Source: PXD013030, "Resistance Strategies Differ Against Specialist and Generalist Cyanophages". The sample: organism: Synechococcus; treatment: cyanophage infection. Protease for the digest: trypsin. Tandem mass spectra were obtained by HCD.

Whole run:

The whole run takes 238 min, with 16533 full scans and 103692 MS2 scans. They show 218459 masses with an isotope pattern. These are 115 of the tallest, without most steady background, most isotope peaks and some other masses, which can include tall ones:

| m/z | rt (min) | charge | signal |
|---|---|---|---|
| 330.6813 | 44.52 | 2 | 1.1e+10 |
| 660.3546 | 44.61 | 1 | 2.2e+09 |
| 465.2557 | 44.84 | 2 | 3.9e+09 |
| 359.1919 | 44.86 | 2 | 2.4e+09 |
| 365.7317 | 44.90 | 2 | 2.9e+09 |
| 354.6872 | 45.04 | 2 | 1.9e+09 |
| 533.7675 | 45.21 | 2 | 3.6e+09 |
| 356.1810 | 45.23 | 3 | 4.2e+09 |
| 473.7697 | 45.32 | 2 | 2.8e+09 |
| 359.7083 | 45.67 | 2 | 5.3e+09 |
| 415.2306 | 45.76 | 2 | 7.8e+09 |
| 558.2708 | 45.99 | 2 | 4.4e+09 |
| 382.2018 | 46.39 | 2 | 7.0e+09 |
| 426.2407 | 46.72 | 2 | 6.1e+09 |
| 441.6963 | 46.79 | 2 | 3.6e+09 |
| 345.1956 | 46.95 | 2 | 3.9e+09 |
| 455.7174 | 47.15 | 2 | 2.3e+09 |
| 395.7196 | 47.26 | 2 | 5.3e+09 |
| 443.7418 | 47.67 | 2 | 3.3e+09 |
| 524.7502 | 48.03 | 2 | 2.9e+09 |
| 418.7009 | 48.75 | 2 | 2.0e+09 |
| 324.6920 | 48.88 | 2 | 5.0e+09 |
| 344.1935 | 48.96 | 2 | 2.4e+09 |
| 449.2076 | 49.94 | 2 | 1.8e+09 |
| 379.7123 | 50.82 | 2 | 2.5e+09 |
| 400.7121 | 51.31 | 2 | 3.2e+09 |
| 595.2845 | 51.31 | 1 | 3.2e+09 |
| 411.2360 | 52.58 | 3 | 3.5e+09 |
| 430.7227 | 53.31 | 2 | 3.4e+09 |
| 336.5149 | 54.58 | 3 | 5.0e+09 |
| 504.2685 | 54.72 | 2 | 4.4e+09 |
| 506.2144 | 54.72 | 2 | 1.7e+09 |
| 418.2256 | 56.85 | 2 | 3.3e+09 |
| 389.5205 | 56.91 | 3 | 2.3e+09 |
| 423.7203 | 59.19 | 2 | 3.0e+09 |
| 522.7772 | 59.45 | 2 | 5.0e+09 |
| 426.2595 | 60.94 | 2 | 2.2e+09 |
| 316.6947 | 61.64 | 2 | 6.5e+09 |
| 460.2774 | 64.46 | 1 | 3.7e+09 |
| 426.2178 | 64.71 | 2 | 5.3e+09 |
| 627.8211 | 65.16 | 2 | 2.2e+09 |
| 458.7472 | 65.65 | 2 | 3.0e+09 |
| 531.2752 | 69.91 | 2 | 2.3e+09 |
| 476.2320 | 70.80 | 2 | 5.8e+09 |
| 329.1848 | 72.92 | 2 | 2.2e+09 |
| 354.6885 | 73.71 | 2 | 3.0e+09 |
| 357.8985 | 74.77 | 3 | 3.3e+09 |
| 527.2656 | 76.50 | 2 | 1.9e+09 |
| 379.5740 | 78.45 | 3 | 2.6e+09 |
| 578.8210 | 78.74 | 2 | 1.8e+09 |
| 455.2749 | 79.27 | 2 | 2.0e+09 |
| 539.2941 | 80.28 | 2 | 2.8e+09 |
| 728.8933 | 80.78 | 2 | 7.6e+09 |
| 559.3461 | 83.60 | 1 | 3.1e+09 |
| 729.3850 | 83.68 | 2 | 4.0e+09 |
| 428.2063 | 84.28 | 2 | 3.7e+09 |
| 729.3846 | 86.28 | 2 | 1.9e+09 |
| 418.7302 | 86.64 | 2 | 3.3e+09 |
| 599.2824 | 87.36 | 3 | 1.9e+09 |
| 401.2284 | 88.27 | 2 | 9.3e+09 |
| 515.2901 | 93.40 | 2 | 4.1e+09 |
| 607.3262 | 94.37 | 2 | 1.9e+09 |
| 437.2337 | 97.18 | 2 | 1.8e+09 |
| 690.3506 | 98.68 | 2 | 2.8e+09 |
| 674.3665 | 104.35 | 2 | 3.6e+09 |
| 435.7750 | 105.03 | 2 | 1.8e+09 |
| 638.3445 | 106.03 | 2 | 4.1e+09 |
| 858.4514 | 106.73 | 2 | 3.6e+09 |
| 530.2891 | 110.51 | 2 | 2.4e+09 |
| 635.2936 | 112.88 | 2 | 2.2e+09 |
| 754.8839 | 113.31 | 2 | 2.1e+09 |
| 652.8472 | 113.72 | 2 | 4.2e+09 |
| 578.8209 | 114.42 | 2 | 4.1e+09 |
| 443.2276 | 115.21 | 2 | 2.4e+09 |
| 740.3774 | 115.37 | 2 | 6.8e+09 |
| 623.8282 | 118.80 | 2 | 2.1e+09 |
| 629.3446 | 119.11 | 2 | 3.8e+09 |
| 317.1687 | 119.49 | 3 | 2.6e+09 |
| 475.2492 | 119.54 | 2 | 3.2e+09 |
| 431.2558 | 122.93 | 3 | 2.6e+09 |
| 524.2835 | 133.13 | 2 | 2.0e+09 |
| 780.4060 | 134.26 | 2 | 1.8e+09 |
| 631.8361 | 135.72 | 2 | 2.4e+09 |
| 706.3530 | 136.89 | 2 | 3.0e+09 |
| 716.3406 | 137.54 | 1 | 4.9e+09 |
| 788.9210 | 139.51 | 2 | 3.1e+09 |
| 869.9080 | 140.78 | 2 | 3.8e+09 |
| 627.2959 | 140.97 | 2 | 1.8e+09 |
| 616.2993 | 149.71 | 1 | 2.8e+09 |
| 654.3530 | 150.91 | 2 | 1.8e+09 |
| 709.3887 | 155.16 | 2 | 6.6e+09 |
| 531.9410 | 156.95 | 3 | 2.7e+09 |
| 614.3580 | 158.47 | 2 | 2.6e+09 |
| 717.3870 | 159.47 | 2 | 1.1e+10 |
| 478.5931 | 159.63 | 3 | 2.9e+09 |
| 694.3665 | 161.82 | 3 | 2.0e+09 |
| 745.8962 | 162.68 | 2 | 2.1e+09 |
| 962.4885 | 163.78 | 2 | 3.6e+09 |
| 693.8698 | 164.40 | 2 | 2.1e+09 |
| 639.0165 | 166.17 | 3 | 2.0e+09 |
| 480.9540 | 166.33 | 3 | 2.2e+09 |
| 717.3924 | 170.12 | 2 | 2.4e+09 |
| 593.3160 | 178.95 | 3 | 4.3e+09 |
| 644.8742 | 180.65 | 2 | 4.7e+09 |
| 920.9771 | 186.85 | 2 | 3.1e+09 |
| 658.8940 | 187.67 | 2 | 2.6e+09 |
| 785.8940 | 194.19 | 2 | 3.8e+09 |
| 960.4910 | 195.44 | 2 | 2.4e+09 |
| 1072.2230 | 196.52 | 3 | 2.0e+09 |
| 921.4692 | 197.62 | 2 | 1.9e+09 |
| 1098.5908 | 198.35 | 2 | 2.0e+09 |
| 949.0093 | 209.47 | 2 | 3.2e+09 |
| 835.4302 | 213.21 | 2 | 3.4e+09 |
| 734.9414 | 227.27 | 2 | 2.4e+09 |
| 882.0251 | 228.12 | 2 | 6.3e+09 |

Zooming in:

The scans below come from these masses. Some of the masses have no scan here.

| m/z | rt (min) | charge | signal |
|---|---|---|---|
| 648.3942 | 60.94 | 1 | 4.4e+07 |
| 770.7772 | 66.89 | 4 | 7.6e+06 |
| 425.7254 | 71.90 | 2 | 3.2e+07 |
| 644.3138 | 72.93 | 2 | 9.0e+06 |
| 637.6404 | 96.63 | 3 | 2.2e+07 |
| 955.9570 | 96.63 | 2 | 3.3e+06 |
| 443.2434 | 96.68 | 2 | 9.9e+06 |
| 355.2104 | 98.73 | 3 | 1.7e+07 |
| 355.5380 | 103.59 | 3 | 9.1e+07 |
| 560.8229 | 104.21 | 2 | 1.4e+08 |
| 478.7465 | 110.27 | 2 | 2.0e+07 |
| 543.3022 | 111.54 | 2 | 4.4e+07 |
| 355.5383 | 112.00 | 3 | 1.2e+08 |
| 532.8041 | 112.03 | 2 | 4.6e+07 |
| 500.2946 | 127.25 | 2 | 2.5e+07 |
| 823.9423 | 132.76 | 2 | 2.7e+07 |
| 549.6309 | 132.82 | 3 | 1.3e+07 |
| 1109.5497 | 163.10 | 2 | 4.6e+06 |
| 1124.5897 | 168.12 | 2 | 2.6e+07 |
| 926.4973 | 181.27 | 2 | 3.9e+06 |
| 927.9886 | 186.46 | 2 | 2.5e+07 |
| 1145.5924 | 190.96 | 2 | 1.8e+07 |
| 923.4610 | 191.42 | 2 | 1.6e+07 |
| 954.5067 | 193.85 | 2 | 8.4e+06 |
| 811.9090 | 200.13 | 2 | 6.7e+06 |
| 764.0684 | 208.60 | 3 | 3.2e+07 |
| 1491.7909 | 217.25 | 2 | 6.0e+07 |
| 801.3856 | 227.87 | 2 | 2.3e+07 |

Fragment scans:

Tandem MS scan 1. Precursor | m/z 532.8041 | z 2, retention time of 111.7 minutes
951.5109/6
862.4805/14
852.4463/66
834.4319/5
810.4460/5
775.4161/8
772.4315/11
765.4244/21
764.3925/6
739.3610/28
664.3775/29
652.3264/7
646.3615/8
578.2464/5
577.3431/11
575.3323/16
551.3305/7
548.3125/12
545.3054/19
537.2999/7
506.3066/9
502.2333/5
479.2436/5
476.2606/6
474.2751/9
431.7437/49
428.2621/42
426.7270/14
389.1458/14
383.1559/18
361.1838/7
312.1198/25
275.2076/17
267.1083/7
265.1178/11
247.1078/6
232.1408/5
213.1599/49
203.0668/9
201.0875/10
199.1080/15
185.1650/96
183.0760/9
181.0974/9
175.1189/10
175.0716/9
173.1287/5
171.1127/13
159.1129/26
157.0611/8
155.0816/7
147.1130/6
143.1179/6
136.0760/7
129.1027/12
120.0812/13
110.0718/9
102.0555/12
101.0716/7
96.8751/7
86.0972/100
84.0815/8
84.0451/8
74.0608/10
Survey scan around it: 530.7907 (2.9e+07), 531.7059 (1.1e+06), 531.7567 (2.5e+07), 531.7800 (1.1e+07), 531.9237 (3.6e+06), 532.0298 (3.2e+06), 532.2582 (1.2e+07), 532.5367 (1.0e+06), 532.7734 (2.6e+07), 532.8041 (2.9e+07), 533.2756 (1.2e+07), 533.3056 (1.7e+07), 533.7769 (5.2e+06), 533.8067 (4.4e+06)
Possible sequences:
1. LVLSDFN(+0.98)KK [fairly high, 95%]
Identified fragments:
ion	m/z
y1	147.11
y2	275.21
y4	537.30
y5	652.33
y6	739.36
y7	852.45
y7^2	426.73
y8	951.51
y8^2	476.26
b2	213.16
y1-18	129.10
y7-18	834.43
a2	185.17
int. SD-28	175.07
int. SD	203.07
imm. K-17	84.08
imm. L/I	86.10
imm. F	120.08

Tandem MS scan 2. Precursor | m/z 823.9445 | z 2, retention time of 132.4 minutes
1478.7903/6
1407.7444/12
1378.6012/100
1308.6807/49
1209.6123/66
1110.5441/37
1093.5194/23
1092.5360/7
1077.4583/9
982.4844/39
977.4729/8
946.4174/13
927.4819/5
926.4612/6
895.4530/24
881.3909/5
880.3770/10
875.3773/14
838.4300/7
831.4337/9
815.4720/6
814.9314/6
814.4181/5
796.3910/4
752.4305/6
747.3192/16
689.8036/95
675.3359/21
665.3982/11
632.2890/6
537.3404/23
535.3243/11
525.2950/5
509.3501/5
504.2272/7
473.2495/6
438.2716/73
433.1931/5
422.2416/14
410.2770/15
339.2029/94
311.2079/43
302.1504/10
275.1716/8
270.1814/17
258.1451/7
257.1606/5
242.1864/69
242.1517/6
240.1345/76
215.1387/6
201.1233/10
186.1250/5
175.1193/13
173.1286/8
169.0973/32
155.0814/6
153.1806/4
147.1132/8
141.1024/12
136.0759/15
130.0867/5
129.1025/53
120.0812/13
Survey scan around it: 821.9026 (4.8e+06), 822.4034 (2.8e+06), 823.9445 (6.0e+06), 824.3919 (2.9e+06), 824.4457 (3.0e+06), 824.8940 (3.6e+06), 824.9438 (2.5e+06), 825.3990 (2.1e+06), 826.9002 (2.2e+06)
Possible sequences:
1. PAAVVVQSGSSELFQK [high, 99%]
Identified fragments:
ion	m/z
y1	147.11
y2	275.17
y3	422.24
y4	535.32
y7	838.43
y8	895.45
y9	982.48
y10	1110.54
y11	1209.61
y12	1308.68
y13	1407.74
y14	1478.79
b2	169.10
b3	240.13
b4	339.20
b5	438.27
b6	537.34
b7	665.40
b8	752.43
y1-18	129.10
y1-17	130.09
y2-18	257.16
y2-17	258.15
y10-18	1092.54
y10-17	1093.52
a2	141.10
a4	311.21
a5	410.28
parent-18^2	814.93
int. AAV	242.15
int. AVV	270.18
imm. F	120.08

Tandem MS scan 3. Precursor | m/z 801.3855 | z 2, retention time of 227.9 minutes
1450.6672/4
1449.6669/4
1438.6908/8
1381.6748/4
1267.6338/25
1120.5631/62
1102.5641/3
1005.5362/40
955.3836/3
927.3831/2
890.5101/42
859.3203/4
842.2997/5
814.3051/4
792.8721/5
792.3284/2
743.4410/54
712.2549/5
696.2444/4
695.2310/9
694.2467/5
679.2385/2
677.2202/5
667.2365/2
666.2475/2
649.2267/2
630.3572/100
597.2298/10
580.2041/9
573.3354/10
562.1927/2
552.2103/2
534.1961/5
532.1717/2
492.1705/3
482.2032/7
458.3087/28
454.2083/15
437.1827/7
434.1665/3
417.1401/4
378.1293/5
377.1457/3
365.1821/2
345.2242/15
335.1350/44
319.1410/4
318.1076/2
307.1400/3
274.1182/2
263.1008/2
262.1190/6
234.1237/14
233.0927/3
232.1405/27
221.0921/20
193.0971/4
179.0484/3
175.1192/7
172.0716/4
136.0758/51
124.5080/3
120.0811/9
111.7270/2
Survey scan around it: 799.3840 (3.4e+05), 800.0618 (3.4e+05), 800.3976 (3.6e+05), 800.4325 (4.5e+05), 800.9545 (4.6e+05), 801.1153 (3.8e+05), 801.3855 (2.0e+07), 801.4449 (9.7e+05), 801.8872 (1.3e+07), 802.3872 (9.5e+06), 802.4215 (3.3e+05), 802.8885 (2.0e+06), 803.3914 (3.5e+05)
Possible sequences:
1. YGNFDDFIGDLLGR [high, 99%]
Identified fragments:
ion	m/z
y1	175.12
y2	232.14
y3	345.22
y4	458.31
y5	573.34
y6	630.36
y7	743.44
y8	890.51
y9	1005.54
y10	1120.56
y11	1267.63
y12	1381.67
y13	1438.69
b2	221.09
b3	335.14
b4	482.20
b5	597.23
b6	712.25
b7	859.32
b3-17	318.11
b5-17	580.20
b6-18	694.25
b6-17	695.23
b7-17	842.30
b8-17	955.38
a2	193.10
a3	307.14
a4	454.21
parent-17^2	792.87
int. GN	172.07
int. NF-28	234.12
int. NF	262.12
int. FD	263.10
int. GNF	319.14
int. NFD	377.15
int. FDD	378.13
int. GNFD	434.17
int. NFDD	492.17
imm. F	120.08
imm. Y	136.08

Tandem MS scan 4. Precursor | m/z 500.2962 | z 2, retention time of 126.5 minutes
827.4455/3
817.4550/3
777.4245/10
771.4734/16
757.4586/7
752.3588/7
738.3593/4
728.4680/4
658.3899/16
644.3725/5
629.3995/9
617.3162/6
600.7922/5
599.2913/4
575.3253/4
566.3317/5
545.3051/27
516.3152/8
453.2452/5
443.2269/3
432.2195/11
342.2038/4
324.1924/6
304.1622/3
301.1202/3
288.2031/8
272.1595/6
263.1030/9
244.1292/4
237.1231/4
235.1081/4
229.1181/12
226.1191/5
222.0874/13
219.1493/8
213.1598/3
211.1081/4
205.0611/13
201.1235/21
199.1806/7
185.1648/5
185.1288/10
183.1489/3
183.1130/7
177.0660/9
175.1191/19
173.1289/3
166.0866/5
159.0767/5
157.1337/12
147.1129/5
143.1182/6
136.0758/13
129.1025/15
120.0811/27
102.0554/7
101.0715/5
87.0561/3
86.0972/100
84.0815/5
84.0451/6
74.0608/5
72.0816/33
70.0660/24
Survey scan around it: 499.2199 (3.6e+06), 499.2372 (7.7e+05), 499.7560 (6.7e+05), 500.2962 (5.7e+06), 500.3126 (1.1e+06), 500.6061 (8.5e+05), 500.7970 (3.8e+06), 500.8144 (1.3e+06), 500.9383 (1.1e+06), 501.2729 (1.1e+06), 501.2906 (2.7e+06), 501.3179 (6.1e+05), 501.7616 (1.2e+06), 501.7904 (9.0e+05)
Possible sequences:
1. EVLLLQER [high, 99%]
Identified fragments:
ion	m/z
y1	175.12
y2	304.16
y3	432.22
y4	545.31
y5	658.39
y6	771.47
b2	229.12
b3	342.20
b2-18	211.11
b3-18	324.19
a1	102.06
a2	201.12
int. VL-28	185.16
int. VL	213.16
imm. V	72.08
imm. E-18	84.05
imm. L/I	86.10
imm. Q	101.07

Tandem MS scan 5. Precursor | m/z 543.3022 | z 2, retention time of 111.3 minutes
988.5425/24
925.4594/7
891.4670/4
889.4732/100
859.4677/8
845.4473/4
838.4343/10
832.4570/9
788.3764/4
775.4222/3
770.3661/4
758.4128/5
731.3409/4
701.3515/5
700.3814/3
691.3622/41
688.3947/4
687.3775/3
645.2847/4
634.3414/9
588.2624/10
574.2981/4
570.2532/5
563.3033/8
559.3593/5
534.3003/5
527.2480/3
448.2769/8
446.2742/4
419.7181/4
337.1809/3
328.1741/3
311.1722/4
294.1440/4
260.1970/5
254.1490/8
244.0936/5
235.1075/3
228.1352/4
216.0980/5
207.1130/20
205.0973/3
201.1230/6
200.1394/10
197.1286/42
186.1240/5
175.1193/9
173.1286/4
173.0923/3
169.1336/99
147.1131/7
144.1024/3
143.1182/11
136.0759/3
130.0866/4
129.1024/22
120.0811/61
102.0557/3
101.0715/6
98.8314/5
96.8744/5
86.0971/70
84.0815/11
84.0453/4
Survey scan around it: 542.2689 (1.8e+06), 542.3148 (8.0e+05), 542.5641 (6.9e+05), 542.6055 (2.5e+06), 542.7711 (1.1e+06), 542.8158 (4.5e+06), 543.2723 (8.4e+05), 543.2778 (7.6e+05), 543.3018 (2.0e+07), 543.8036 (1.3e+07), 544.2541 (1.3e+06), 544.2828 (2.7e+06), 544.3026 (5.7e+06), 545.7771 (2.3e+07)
Possible sequences:
1. PVGGSELASLR [high, 99%]
Identified fragments:
ion	m/z
y1	175.12
y4	446.27
y5	559.36
y6	688.39
y7	775.42
y8	832.46
y9	889.47
y10	988.54
b2	197.13
b3	254.15
b4	311.17
b6	527.25
y7-17	758.41
a2	169.13
parent-18^2	534.30
int. SL-28	173.13
int. SL	201.12
imm. E-18	84.05
imm. L/I	86.10
imm. E	102.06

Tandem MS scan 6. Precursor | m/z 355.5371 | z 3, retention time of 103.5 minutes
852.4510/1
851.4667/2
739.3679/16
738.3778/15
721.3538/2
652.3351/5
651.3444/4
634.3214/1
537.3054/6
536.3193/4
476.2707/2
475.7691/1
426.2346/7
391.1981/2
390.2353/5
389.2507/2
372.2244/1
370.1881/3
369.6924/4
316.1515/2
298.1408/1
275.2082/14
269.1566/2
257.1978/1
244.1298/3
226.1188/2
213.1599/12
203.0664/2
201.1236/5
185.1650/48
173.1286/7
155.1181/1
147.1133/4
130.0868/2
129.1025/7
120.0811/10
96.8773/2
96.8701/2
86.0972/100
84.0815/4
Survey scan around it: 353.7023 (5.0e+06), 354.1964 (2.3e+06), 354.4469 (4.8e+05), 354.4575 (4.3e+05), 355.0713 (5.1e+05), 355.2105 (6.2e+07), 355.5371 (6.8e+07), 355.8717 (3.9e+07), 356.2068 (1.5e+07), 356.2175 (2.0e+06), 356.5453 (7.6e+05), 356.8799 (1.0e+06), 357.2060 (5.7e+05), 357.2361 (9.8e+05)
The same neutral mass as scan 1, in a different charge state, but 8 min earlier. Shared peaks include scan 1's b2, y1, y2, y4, y5, y6 and y7.
Possible sequences:
1. LVLSDFN(+0.98)KK [high, 98%]
Identified fragments:
ion	m/z
y1	147.11
y2	275.21
y3	390.24
y4	537.31
y4^2	269.16
y5	652.34
y6	739.37
y6^2	370.19
y7	852.45
b2	213.16
y1-18	129.10
y1-17	130.09
y2-18	257.20
y3-18	372.22
y5-18	634.32
y6-18	721.35
a2	185.17
int. LS-28	173.13
int. LS	201.12
int. SD	203.07
int. N(+0.98)K	244.13
int. LSD-18	298.14
int. LSD	316.15
int. FN(+0.98)K	391.20
imm. K-17	84.08
imm. L/I	86.10
imm. F	120.08

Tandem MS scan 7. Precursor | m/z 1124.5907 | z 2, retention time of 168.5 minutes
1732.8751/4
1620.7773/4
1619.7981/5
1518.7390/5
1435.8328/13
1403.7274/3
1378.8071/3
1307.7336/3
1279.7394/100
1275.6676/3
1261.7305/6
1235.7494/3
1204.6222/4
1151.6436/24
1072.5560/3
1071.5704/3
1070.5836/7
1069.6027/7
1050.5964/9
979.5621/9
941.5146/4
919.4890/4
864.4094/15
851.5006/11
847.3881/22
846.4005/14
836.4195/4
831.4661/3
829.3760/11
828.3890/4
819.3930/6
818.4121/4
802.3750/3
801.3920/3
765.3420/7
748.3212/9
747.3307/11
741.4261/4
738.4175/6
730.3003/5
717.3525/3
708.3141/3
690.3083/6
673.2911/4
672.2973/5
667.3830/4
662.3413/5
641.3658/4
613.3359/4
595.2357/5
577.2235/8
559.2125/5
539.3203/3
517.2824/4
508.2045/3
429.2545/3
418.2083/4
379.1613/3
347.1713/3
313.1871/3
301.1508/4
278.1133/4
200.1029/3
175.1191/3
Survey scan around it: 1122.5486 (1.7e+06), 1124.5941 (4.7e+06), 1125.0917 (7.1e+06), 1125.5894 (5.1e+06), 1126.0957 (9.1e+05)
Possible sequences:
1. AQFAVLTNGAAN(+0.98)AVTGVSLGGSNK [medium, 80%]
Identified fragments:
ion	m/z
y7	662.34
y10	919.49
y13	1204.62
y14	1275.67
y16	1403.73
b2	200.10
b3	347.17
b4	418.21
b5	517.28
y12-18	1071.57
y12-17	1072.56
y18-17^2	801.39
b6-17	613.34

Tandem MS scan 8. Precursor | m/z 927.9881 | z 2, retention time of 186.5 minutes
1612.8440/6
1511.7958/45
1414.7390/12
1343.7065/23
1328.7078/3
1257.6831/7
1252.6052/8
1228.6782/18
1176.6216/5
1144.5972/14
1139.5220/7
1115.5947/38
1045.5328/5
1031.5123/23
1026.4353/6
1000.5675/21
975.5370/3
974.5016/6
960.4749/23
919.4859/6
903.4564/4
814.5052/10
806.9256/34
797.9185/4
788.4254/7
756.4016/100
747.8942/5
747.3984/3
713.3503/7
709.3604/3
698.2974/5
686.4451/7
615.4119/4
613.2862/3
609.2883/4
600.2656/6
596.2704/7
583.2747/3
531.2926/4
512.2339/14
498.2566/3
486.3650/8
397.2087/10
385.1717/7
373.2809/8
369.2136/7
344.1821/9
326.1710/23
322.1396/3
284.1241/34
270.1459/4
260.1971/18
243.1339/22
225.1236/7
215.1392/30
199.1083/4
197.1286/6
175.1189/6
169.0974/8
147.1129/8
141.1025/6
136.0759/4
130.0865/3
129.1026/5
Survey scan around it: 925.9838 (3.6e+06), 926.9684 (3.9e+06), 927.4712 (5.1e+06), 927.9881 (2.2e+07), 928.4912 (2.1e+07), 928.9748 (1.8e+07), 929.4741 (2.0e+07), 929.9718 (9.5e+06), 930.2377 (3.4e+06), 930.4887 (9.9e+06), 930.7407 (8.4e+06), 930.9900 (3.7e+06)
Possible sequences:
1. EITPADLDADQAELILK [high, 99%]
Identified fragments:
ion	m/z
y1	147.11
y2	260.20
y3	373.28
y4	486.37
y5	615.41
y6	686.45
y7	814.51
y9	1000.57
y10	1115.59
y11	1228.68
y12	1343.71
y13	1414.74
y14	1511.80
y14^2	756.40
y15	1612.84
y15^2	806.93
b2	243.13
b3	344.18
y1-18	129.10
y1-17	130.09
y14-18^2	747.40
y14-17^2	747.89
y15-18^2	797.92
b2-18	225.12
b3-18	326.17
b6-18	609.29
a2	215.14
int. PA-28	141.10
int. PA	169.10
int. TP	199.11
int. TPA	270.15
int. PAD	284.12
int. TPAD	385.17
int. PADL	397.21
int. PADLD	512.23
int. PADLDA	583.27

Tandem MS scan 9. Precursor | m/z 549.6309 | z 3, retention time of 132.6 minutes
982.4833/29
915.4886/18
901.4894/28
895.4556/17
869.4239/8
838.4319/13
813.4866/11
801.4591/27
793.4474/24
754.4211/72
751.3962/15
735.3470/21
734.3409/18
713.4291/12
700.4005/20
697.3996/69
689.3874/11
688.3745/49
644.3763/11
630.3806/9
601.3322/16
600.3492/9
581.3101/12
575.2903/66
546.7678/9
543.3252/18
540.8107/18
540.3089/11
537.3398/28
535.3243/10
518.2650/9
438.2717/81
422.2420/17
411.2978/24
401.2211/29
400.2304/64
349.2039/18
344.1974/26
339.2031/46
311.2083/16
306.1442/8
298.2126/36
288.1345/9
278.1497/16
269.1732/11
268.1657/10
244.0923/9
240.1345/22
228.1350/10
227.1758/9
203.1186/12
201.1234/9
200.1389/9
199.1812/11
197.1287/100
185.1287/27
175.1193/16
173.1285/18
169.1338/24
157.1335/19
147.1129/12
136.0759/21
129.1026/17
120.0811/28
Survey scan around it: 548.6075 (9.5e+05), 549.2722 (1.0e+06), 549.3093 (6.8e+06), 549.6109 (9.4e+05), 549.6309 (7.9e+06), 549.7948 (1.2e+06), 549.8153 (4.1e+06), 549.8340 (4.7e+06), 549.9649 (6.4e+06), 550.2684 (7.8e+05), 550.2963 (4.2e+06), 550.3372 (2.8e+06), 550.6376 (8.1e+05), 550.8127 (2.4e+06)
Same neutral mass as scan 2, at another charge and at about the same time. The peaks in common include scan 2's b5, b6, y1, y3, y4, y7, y8 and y9.
Possible sequences:
1. PAAVVVQSGSSELFQK [high, 99%]
Identified fragments:
ion	m/z
y1	147.11
y3	422.24
y4	535.32
y4^2	268.17
y6	751.40
y7	838.43
y8	895.46
y9	982.48
b3	240.13
b4	339.20
b5	438.27
b6	537.34
y1-18	129.10
y10-18^2	546.77
a4	311.21
int. VVV	298.21
int. ELFQ	518.27
imm. F	120.08

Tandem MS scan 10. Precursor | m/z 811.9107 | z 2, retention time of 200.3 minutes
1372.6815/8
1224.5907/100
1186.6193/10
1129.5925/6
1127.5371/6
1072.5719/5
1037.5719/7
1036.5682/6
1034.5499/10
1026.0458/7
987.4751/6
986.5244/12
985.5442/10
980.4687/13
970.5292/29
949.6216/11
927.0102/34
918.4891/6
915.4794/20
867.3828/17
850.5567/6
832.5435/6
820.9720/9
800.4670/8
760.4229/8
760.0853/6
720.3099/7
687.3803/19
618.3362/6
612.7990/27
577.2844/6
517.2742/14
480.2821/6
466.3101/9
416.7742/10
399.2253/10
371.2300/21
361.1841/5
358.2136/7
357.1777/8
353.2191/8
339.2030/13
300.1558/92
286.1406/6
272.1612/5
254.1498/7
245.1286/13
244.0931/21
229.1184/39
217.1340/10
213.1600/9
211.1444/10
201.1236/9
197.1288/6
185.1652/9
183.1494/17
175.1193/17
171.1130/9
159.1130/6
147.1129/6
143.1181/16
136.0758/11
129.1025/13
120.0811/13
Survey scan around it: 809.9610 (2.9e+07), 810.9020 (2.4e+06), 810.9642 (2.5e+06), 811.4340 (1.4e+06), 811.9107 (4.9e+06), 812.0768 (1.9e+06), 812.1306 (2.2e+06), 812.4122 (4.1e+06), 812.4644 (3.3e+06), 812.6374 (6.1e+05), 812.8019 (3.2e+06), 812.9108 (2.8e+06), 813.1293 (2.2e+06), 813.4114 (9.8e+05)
Possible sequences:
1. LDAVPFLFEEEGTR [high, 99%]
Identified fragments:
ion	m/z
y1	175.12
y6	720.31
y7	867.38
y8	980.47
y9	1127.54
y10	1224.59
y10^2	612.80
b2	229.12
b3	300.16
b4	399.23
a2	201.12
a3	272.16
a4	371.23
int. AV-28	143.12
int. AV	171.11
int. VP	197.13
int. PF-28	217.13
int. PF	245.13
int. DAV	286.14
int. PFL	358.21
imm. F	120.08
Likely co-fragmented peptide: LRVPVIATVIGEGGSGGALGIGVADR [z=3] - y3 361.18, y5 517.27, y7 687.38, y8 800.47, b8 850.56, b9 949.62, y11 985.54, y12 1072.57, y13 1129.59, y14 1186.62, y16 1372.68

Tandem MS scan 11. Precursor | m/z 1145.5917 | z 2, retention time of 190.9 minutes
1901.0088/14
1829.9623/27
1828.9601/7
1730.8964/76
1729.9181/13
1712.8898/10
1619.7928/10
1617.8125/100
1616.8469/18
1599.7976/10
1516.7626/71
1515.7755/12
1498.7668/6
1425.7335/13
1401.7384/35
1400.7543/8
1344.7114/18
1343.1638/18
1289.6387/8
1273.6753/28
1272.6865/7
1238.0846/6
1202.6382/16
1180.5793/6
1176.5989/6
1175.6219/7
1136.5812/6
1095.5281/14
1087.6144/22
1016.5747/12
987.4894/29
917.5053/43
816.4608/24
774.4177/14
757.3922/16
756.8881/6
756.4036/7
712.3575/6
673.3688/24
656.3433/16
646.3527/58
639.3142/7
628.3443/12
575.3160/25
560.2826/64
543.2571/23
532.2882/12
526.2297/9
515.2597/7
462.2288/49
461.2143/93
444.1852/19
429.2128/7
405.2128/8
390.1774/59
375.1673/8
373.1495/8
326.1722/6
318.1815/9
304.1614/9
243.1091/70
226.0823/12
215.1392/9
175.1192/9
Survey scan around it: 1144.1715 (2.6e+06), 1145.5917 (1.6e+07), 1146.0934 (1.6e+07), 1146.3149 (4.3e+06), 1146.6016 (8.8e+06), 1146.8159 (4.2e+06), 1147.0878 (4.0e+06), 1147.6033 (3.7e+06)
Possible sequences:
1. (+43.01)-AQFAVLTNGAANAVTGVSLGGSNK [very low, 35%]
Identified fragments:
ion	m/z
y4	405.21
y5	462.23
y6	575.32
y17	1516.76
y18	1617.81
y19	1730.90
y20	1829.96
y21	1901.01
b2	243.11
b3	390.18
b4	461.21
b5	560.28
b6	673.37
b7	774.42
b19	1828.96
y17-18	1498.77
y18-18	1599.80
y19-18	1712.89
b2-17	226.08
b3-17	373.15
b4-17	444.19
b5-17	543.26
b6-17	656.34
b7-18	756.40
b7-17	757.39
a5	532.29
parent-18^2	1136.58
int. LT	215.14
int. FAV	318.18

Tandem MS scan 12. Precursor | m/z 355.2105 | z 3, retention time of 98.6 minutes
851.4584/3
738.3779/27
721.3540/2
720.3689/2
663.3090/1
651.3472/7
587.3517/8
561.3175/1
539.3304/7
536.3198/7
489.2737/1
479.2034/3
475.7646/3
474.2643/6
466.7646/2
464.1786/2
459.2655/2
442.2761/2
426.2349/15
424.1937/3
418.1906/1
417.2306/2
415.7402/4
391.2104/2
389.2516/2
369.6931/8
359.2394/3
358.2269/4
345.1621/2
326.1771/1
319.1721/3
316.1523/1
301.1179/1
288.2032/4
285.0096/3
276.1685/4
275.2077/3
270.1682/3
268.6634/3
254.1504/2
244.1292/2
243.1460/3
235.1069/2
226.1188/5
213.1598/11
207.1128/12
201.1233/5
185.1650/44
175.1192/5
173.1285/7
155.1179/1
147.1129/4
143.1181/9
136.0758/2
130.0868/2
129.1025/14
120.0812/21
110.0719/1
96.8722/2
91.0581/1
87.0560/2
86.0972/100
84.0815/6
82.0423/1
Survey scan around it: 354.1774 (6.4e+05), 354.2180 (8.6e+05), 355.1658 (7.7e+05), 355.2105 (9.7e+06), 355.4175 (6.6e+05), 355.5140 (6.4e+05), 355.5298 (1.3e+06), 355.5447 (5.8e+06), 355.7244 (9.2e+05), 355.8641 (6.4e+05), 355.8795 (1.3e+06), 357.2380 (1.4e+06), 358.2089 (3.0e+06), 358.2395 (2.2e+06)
Compared with scan 6, the neutral mass is about 0.98 Da lighter. Shared peaks include scan 6's b2, y1 and y2. Moved by the same mass, divided by the ion's charge: scan 6's y3 to 389.25, y4 to 536.32, y4^2 to 268.66, y5 to 651.35, y6 to 738.38.
Possible sequences:
1. LVLSDFNKK [high, 99%]
Identified fragments:
ion	m/z
y1	147.11
y2	275.21
y3	389.25
y4	536.32
y4^2	268.66
y5	651.35
y5^2	326.18
y6	738.38
y6^2	369.69
y7	851.46
y7^2	426.23
y8^2	475.76
b2	213.16
y1-18	129.10
y1-17	130.09
y6-18	720.37
y6-17	721.35
y7-18^2	417.23
y8-18^2	466.76
a2	185.17
int. LS-28	173.13
int. LS	201.12
int. NK	243.15
int. LSD	316.15
int. SDFN	464.18
imm. K-17	84.08
imm. L/I	86.10
imm. N	87.06
imm. F	120.08

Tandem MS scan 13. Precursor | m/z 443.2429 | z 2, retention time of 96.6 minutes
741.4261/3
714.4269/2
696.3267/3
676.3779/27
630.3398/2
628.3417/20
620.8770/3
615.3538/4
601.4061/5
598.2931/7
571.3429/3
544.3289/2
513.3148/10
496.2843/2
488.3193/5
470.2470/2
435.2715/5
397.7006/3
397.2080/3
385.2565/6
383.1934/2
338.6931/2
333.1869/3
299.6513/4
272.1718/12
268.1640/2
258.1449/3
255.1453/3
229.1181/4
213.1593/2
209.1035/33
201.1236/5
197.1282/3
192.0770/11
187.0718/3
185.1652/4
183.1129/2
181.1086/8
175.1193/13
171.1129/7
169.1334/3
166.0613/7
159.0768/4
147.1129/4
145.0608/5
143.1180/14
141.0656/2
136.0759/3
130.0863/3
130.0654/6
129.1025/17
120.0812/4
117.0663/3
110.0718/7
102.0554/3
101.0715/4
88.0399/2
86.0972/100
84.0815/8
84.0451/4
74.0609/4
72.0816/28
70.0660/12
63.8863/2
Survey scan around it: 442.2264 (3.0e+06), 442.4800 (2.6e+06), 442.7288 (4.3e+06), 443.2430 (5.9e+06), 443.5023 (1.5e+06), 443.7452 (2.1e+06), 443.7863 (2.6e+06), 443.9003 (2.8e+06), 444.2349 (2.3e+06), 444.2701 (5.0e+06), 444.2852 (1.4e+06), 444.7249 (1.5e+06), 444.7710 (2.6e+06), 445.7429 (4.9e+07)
Possible sequences:
1. SGLDQLPR [high, 99%]
Identified fragments:
ion	m/z
y1	175.12
y2	272.17
y3	385.26
y4	513.31
y5	628.34
y6	741.43
b2	145.06
b3	258.14
y2-17	255.15
y4-17	496.28
a2	117.07
imm. P	70.07
imm. Q-17	84.05
imm. L/I	86.10
imm. D	88.04
imm. Q	101.07

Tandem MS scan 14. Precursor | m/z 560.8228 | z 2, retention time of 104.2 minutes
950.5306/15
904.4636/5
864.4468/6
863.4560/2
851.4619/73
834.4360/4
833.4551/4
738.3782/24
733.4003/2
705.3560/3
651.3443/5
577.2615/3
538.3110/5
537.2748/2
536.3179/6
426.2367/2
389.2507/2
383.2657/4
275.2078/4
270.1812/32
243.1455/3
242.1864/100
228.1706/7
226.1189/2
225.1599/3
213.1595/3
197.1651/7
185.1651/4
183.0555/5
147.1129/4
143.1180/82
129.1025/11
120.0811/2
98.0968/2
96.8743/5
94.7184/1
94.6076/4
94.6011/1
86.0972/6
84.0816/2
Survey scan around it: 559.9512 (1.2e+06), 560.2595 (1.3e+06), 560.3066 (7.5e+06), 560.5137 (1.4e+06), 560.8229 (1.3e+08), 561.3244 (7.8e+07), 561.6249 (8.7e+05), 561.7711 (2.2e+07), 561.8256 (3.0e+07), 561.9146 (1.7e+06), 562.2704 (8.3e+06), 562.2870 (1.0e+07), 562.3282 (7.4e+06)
Compared with scan 12, this peptide measures about 57.02 Da heavier. The peaks in common include scan 12's y1, y2, y3, y4, y5, y6, y7 and y7^2. Moved by the same mass: that scan's b2 to 270.18.
Possible sequences:
1. (+57.02)-LVLSDFNKK [medium, 80%]
Identified fragments:
ion	m/z
y1	147.11
y2	275.21
y3	389.25
y4	536.32
y5	651.34
y6	738.38
y7	851.46
y7^2	426.24
y8	950.53
b2	270.18
b3	383.27
y1-18	129.10
y7-18	833.46
y7-17	834.44
a1	143.12
a2	242.19
int. VL-28	185.17
int. VL	213.16
int. NK	243.15
imm. K-17	84.08
imm. L/I	86.10
imm. F	120.08

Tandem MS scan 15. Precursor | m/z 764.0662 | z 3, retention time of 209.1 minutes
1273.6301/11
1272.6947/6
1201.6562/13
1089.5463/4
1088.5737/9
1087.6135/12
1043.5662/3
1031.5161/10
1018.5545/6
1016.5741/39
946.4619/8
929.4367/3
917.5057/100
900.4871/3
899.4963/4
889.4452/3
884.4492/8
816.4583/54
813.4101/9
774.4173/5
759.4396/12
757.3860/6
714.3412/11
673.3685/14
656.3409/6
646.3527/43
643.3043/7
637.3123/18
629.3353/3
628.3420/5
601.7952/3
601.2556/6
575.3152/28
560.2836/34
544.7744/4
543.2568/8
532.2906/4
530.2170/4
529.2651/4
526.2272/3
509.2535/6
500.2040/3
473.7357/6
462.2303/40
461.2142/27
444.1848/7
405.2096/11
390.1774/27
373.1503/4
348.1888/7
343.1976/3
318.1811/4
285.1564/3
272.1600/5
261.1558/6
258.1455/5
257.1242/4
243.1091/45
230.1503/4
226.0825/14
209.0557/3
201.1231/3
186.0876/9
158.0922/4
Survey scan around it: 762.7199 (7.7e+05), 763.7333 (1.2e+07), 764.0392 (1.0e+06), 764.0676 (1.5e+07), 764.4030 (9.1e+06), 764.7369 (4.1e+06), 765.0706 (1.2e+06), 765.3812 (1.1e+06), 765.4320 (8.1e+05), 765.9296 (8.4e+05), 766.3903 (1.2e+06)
Possible sequences:
1. (+43.01)-AQFAVLTNGAANAVTGVSLGGSNK [low, 50%]
2. (+43.01)-AQFAVLTNGAANATVGVSLGGSNK [very low, 15%]
Two adjacent residues could be the other way round.
Identified fragments (first sequence):
ion	m/z
y2	261.16
y3	348.19
y4	405.21
y5	462.23
y6	575.32
y11	1018.55
y23^2	1088.57
b2	243.11
b3	390.18
b4	461.21
b5	560.28
b6	673.37
b7	774.42
b2-17	226.08
b3-17	373.15
b4-17	444.18
b5-17	543.26
b6-17	656.34
b7-17	757.39
a5	532.29
int. AAN	257.12
int. VTG	258.15
int. AVT	272.16
int. NAV	285.16
int. FAV	318.18

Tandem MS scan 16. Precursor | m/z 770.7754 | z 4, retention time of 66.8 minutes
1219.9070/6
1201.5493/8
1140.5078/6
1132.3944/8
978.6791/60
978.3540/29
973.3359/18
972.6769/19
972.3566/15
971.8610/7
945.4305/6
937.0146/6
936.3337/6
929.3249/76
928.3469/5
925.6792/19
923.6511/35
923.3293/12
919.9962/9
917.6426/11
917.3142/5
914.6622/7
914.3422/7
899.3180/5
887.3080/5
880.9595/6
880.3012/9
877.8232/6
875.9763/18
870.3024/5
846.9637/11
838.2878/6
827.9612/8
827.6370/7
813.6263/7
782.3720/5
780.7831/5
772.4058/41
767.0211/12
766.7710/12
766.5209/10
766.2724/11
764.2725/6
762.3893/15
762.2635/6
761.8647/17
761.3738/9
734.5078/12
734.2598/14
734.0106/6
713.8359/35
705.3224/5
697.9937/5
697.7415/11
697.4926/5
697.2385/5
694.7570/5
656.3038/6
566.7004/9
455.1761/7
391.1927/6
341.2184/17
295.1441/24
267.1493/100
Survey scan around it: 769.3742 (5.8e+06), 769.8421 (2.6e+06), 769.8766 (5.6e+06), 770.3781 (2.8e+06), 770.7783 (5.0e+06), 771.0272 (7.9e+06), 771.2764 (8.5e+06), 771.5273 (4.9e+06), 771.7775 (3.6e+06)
Possible sequences: unassigned

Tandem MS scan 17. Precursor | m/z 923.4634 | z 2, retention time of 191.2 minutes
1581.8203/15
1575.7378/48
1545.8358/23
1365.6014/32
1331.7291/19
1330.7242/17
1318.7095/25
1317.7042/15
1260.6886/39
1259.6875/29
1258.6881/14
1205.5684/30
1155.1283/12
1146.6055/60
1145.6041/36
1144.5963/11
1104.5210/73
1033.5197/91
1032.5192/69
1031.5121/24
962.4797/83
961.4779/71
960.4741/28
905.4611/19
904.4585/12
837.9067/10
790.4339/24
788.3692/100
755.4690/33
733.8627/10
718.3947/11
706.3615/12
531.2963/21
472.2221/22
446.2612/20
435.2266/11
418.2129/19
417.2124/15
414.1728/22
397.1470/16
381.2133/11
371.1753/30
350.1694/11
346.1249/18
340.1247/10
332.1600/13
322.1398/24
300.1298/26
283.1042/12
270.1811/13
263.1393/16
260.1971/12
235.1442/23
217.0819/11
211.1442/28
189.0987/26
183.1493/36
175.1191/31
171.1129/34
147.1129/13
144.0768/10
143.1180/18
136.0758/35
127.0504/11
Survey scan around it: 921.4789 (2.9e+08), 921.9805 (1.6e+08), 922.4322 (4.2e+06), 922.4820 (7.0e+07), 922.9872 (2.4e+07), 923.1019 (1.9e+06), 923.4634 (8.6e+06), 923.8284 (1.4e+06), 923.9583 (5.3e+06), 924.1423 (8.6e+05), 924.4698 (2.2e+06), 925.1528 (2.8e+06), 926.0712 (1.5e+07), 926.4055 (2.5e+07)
Possible sequences:
1. GLVPLC(+57.02)TPWDETSLEK via the M+1 peak [fairly high, 90%]
Identified fragments:
ion	m/z
y1	147.11
y6	706.36
y9	1104.52
y10	1205.57
y11	1365.60
y13	1575.74
y13^2	788.37
y14^2	837.91
b2	171.11
b3	270.18
a2	143.12
int. DET	346.12
int. PLC(+57.02)	371.18
int. PLC(+57.02)T	472.22

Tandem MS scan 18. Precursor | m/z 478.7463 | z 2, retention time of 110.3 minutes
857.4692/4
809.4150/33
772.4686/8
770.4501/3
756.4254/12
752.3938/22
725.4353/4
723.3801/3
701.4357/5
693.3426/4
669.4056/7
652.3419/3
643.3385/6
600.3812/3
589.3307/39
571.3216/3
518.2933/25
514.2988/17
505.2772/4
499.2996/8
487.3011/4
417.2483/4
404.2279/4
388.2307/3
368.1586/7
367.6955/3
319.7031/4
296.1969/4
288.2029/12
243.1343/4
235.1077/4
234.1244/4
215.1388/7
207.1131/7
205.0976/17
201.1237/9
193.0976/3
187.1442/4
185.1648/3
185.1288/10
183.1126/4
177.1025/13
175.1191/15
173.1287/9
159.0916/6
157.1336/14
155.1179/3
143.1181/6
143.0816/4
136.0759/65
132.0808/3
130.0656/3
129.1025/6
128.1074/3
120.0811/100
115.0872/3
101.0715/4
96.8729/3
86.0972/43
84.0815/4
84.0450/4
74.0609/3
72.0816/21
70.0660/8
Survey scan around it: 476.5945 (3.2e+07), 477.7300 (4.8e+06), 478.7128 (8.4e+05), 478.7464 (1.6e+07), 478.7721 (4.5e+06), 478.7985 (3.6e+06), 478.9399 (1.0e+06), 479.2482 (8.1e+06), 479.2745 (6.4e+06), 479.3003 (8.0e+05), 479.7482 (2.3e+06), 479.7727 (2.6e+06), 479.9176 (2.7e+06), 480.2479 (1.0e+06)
Possible sequences:
1. FGYATELR [high, 99%]
Identified fragments:
ion	m/z
y1	175.12
y2	288.20
y3	417.25
y4	518.29
y5	589.33
y6	752.39
y7	809.42
b2	205.10
b3	368.16
y5-18	571.32
y6-18^2	367.70
a2	177.10
int. YA-28	207.11
int. EL-28	215.14
int. YA	235.11
int. EL	243.13
imm. T	74.06
imm. E-18	84.05
imm. L/I	86.10
imm. F	120.08
imm. Y	136.08

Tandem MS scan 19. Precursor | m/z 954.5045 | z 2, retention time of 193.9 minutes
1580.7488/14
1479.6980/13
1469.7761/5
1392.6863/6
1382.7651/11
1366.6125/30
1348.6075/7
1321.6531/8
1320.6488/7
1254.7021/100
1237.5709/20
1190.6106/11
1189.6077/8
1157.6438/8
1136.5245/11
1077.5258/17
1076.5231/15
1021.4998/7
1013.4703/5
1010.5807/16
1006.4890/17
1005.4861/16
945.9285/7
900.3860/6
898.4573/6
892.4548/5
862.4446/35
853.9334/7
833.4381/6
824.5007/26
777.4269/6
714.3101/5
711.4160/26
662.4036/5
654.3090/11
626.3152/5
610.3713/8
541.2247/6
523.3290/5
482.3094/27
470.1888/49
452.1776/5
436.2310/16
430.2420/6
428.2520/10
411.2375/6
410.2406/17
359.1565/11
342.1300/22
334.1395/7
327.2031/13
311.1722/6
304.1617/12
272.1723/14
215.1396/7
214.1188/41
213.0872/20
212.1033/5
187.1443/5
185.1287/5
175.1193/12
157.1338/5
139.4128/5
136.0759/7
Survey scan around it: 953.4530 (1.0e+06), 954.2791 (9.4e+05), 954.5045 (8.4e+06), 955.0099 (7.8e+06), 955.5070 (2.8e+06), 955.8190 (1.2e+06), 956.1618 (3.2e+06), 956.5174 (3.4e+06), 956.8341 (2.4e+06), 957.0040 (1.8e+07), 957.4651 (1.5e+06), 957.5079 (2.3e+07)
Possible sequences:
1. LAPDEQPFWITQPLPR [high, 99%]
Identified fragments:
ion	m/z
y1	175.12
y2	272.17
y4	482.31
y5	610.37
y6	711.42
y7	824.50
y8	1010.58
y9	1157.64
y10	1254.70
y11	1382.77
y14^2	862.44
b2	185.13
b6	654.31
y14-17^2	853.93
a2	157.13
a6	626.32
int. PDE	342.13
int. PDEQ	470.19
int. PDEQPF	714.31
Likely co-fragmented peptide: YSTYAMLAGDTSILDER [z=2] - y2 304.16, y7 833.44, y9 1005.49, y10 1076.52, y11 1189.61, y12 1320.65

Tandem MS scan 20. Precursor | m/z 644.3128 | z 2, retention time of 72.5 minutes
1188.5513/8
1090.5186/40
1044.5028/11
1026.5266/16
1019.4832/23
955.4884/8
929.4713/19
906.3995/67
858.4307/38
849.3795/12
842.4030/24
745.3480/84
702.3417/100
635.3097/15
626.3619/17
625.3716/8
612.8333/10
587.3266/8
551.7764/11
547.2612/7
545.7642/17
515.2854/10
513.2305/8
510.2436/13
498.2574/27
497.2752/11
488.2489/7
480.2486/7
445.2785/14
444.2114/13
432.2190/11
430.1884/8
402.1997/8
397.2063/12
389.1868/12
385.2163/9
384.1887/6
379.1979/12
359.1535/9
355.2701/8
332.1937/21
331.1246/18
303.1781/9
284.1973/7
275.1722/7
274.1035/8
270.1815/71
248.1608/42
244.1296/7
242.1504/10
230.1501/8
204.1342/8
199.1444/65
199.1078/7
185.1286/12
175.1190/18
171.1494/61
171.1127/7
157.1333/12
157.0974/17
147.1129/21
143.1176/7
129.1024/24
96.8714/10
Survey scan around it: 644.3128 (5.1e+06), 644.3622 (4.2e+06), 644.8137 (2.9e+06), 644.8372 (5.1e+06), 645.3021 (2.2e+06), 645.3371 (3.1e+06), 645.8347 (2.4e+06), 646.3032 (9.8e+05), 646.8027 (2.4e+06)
Possible sequences:
1. VGSDALTPDEQR [high, 99%]
Identified fragments:
ion	m/z
y1	175.12
y2	303.18
y3	432.22
y6	745.35
y7	858.43
y8	929.47
y9	1044.50
y11	1188.55
b2	157.10
b3	244.13
b4	359.15
a2	129.10
parent-18^2	635.31
int. SDA	274.10
int. GSDA	331.12
Likely co-fragmented peptide: VVALGM(+15.99)PSDQQK [z=2] - y1 147.11, b2 199.14, b3 270.18, y2 275.17, b6 587.33, y6 702.34, y7 849.38, y8 906.40, y9 1019.48, y10 1090.52

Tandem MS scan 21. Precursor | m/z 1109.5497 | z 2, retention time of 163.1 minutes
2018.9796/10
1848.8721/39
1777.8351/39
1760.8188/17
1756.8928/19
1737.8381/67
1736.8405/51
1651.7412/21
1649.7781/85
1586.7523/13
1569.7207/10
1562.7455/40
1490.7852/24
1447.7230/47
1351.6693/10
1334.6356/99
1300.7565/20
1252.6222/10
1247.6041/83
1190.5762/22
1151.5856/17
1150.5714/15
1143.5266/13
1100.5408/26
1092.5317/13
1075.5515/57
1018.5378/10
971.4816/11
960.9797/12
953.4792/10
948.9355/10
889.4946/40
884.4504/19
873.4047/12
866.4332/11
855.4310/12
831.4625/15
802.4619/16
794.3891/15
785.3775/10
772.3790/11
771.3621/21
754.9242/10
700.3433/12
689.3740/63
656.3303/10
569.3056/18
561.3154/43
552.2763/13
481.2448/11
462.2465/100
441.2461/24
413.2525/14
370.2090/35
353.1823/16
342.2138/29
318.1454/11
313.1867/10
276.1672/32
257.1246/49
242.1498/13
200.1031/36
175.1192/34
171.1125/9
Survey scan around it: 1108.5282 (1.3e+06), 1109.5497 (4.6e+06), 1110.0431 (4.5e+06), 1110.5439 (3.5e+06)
Possible sequences:
1. AQGLAQSDLSGDGESIQVWTR [fairly high, 90%]
Identified fragments:
ion	m/z
y1	175.12
y2	276.17
y3	462.25
y4	561.32
y5	689.37
y6	802.46
y7	889.49
y8	1018.54
y9	1075.55
y10	1190.58
y11	1247.60
y12	1334.64
y13	1447.72
y14	1562.75
y15	1649.78
y16	1777.84
y17	1848.87
y19	2018.98
b2	200.10
b3	257.12
b4	370.21
b5	441.25
b6	569.31
b7	656.33
b8	771.36
b9	884.45
b10	971.48
b12	1143.53
y16-17	1760.82
b4-17	353.18
b6-17	552.28
b9-18	866.43
a4	342.21
a5	413.25
parent-18^2	1100.54
int. GL	171.11
int. IQ	242.15
int. LAQ	313.19

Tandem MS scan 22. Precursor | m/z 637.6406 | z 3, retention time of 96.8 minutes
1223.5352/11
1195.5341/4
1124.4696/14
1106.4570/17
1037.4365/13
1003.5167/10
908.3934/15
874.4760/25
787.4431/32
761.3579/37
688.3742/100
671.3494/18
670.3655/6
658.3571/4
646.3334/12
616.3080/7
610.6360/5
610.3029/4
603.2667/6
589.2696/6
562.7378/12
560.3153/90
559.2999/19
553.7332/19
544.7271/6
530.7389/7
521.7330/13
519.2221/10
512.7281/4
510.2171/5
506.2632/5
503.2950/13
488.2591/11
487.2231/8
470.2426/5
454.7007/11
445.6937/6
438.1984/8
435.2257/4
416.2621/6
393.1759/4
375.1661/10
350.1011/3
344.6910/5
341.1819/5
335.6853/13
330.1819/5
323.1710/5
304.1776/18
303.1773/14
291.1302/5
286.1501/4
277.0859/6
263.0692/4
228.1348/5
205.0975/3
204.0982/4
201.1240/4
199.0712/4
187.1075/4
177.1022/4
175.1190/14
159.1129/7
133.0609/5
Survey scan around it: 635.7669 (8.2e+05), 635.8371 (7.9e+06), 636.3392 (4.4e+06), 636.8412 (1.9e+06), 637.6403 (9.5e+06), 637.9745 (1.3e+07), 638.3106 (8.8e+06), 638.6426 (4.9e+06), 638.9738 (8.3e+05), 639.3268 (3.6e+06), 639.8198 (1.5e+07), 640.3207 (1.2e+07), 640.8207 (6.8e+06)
Possible sequences:
1. RFPSASDM(+15.99)ESVQGSIQR [high, 99%]
Identified fragments:
ion	m/z
y1	175.12
y2	303.18
y3	416.26
y4	503.30
y5	560.32
y6	688.37
y6^2	344.69
y7	787.44
y8	874.48
y9	1003.52
b2	304.18
b4	488.26
b5	559.30
b6	646.33
b7	761.36
b8	908.39
b8^2	454.70
b9	1037.44
b9^2	519.22
b10	1124.47
b10^2	562.74
b11	1223.54
y2-17	286.15
y6-18	670.37
y6-17	671.35
y6-18^2	335.69
b8-18^2	445.69
b9-18^2	510.22
b10-18	1106.46
b10-18^2	553.73
b11-18^2	603.27
parent-64^3	616.31
int. SV-28	159.11
int. SV	187.11
int. SI	201.12
int. VQ	228.13
int. DM(+15.99)	263.07
int. M(+15.99)E	277.09
int. SDM(+15.99)	350.10

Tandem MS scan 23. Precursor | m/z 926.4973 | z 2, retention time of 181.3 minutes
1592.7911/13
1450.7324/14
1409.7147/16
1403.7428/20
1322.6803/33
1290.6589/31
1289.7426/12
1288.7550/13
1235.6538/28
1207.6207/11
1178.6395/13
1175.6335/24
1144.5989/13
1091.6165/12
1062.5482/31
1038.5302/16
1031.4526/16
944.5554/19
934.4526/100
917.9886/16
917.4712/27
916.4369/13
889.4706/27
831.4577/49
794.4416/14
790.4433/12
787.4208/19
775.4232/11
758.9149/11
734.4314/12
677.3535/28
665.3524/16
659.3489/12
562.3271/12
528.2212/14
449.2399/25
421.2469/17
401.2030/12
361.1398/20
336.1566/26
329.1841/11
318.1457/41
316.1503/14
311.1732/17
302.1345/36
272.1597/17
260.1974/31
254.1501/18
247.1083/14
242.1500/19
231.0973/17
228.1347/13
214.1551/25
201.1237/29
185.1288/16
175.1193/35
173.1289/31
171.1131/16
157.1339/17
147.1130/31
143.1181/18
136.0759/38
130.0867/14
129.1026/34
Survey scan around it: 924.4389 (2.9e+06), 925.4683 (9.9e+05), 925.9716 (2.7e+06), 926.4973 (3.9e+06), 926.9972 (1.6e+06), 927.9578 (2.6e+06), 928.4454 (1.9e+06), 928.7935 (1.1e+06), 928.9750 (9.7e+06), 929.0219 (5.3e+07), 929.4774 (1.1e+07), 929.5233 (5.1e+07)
Possible sequences:
1. YTALLDLKPGDEFEIK [high, 99%]
Identified fragments:
ion	m/z
y1	147.11
y2	260.20
y5	665.35
y8	934.45
y9	1062.55
y10	1175.63
y11	1290.66
y12	1403.74
y13^2	758.91
y14^2	794.44
b3	336.16
b4	449.24
b5	562.33
b6	677.35
b7	790.44
b14	1592.79
y1-18	129.10
y1-17	130.09
y8-18	916.44
b2-18	247.11
b3-18	318.15
a4	421.25
int. AL-28	157.13
int. AL	185.13
imm. Y	136.08

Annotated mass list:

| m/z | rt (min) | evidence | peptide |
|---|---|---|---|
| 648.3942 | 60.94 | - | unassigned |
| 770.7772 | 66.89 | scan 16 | unassigned |
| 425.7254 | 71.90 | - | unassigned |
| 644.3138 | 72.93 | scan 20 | VGSDALTPDEQR |
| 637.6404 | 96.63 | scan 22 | RFPSASDM(+15.99)ESVQGSIQR |
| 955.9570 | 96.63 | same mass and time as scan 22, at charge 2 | RFPSASDM(+15.99)ESVQGSIQR |
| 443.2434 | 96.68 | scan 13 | SGLDQLPR |
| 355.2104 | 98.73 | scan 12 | LVLSDFNKK |
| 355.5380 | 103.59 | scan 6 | LVLSDFN(+0.98)KK |
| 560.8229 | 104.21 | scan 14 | (+57.02)-LVLSDFNKK (uncertain) |
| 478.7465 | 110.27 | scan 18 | FGYATELR |
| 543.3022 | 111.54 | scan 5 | PVGGSELASLR |
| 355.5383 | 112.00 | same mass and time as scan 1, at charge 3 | LVLSDFN(+0.98)KK |
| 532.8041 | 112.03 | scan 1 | LVLSDFN(+0.98)KK |
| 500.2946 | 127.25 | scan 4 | EVLLLQER |
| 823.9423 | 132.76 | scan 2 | PAAVVVQSGSSELFQK |
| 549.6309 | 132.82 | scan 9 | PAAVVVQSGSSELFQK |
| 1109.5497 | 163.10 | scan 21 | AQGLAQSDLSGDGESIQVWTR |
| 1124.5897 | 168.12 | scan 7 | AQFAVLTNGAAN(+0.98)AVTGVSLGGSNK (uncertain) |
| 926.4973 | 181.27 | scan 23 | YTALLDLKPGDEFEIK |
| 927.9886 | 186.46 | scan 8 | EITPADLDADQAELILK |
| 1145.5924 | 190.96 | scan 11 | (+43.01)-AQFAVLTNGAANAVTGVSLGGSNK (only a guess) |
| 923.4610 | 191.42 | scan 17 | GLVPLC(+57.02)TPWDETSLEK via the M+1 peak |
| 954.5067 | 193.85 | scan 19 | LAPDEQPFWITQPLPR |
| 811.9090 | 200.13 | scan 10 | LDAVPFLFEEEGTR |
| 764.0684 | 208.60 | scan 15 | (+43.01)-AQFAVLTNGAANAVTGVSLGGSNK (uncertain) |
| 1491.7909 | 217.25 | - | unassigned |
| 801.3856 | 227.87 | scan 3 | YGNFDDFIGDLLGR |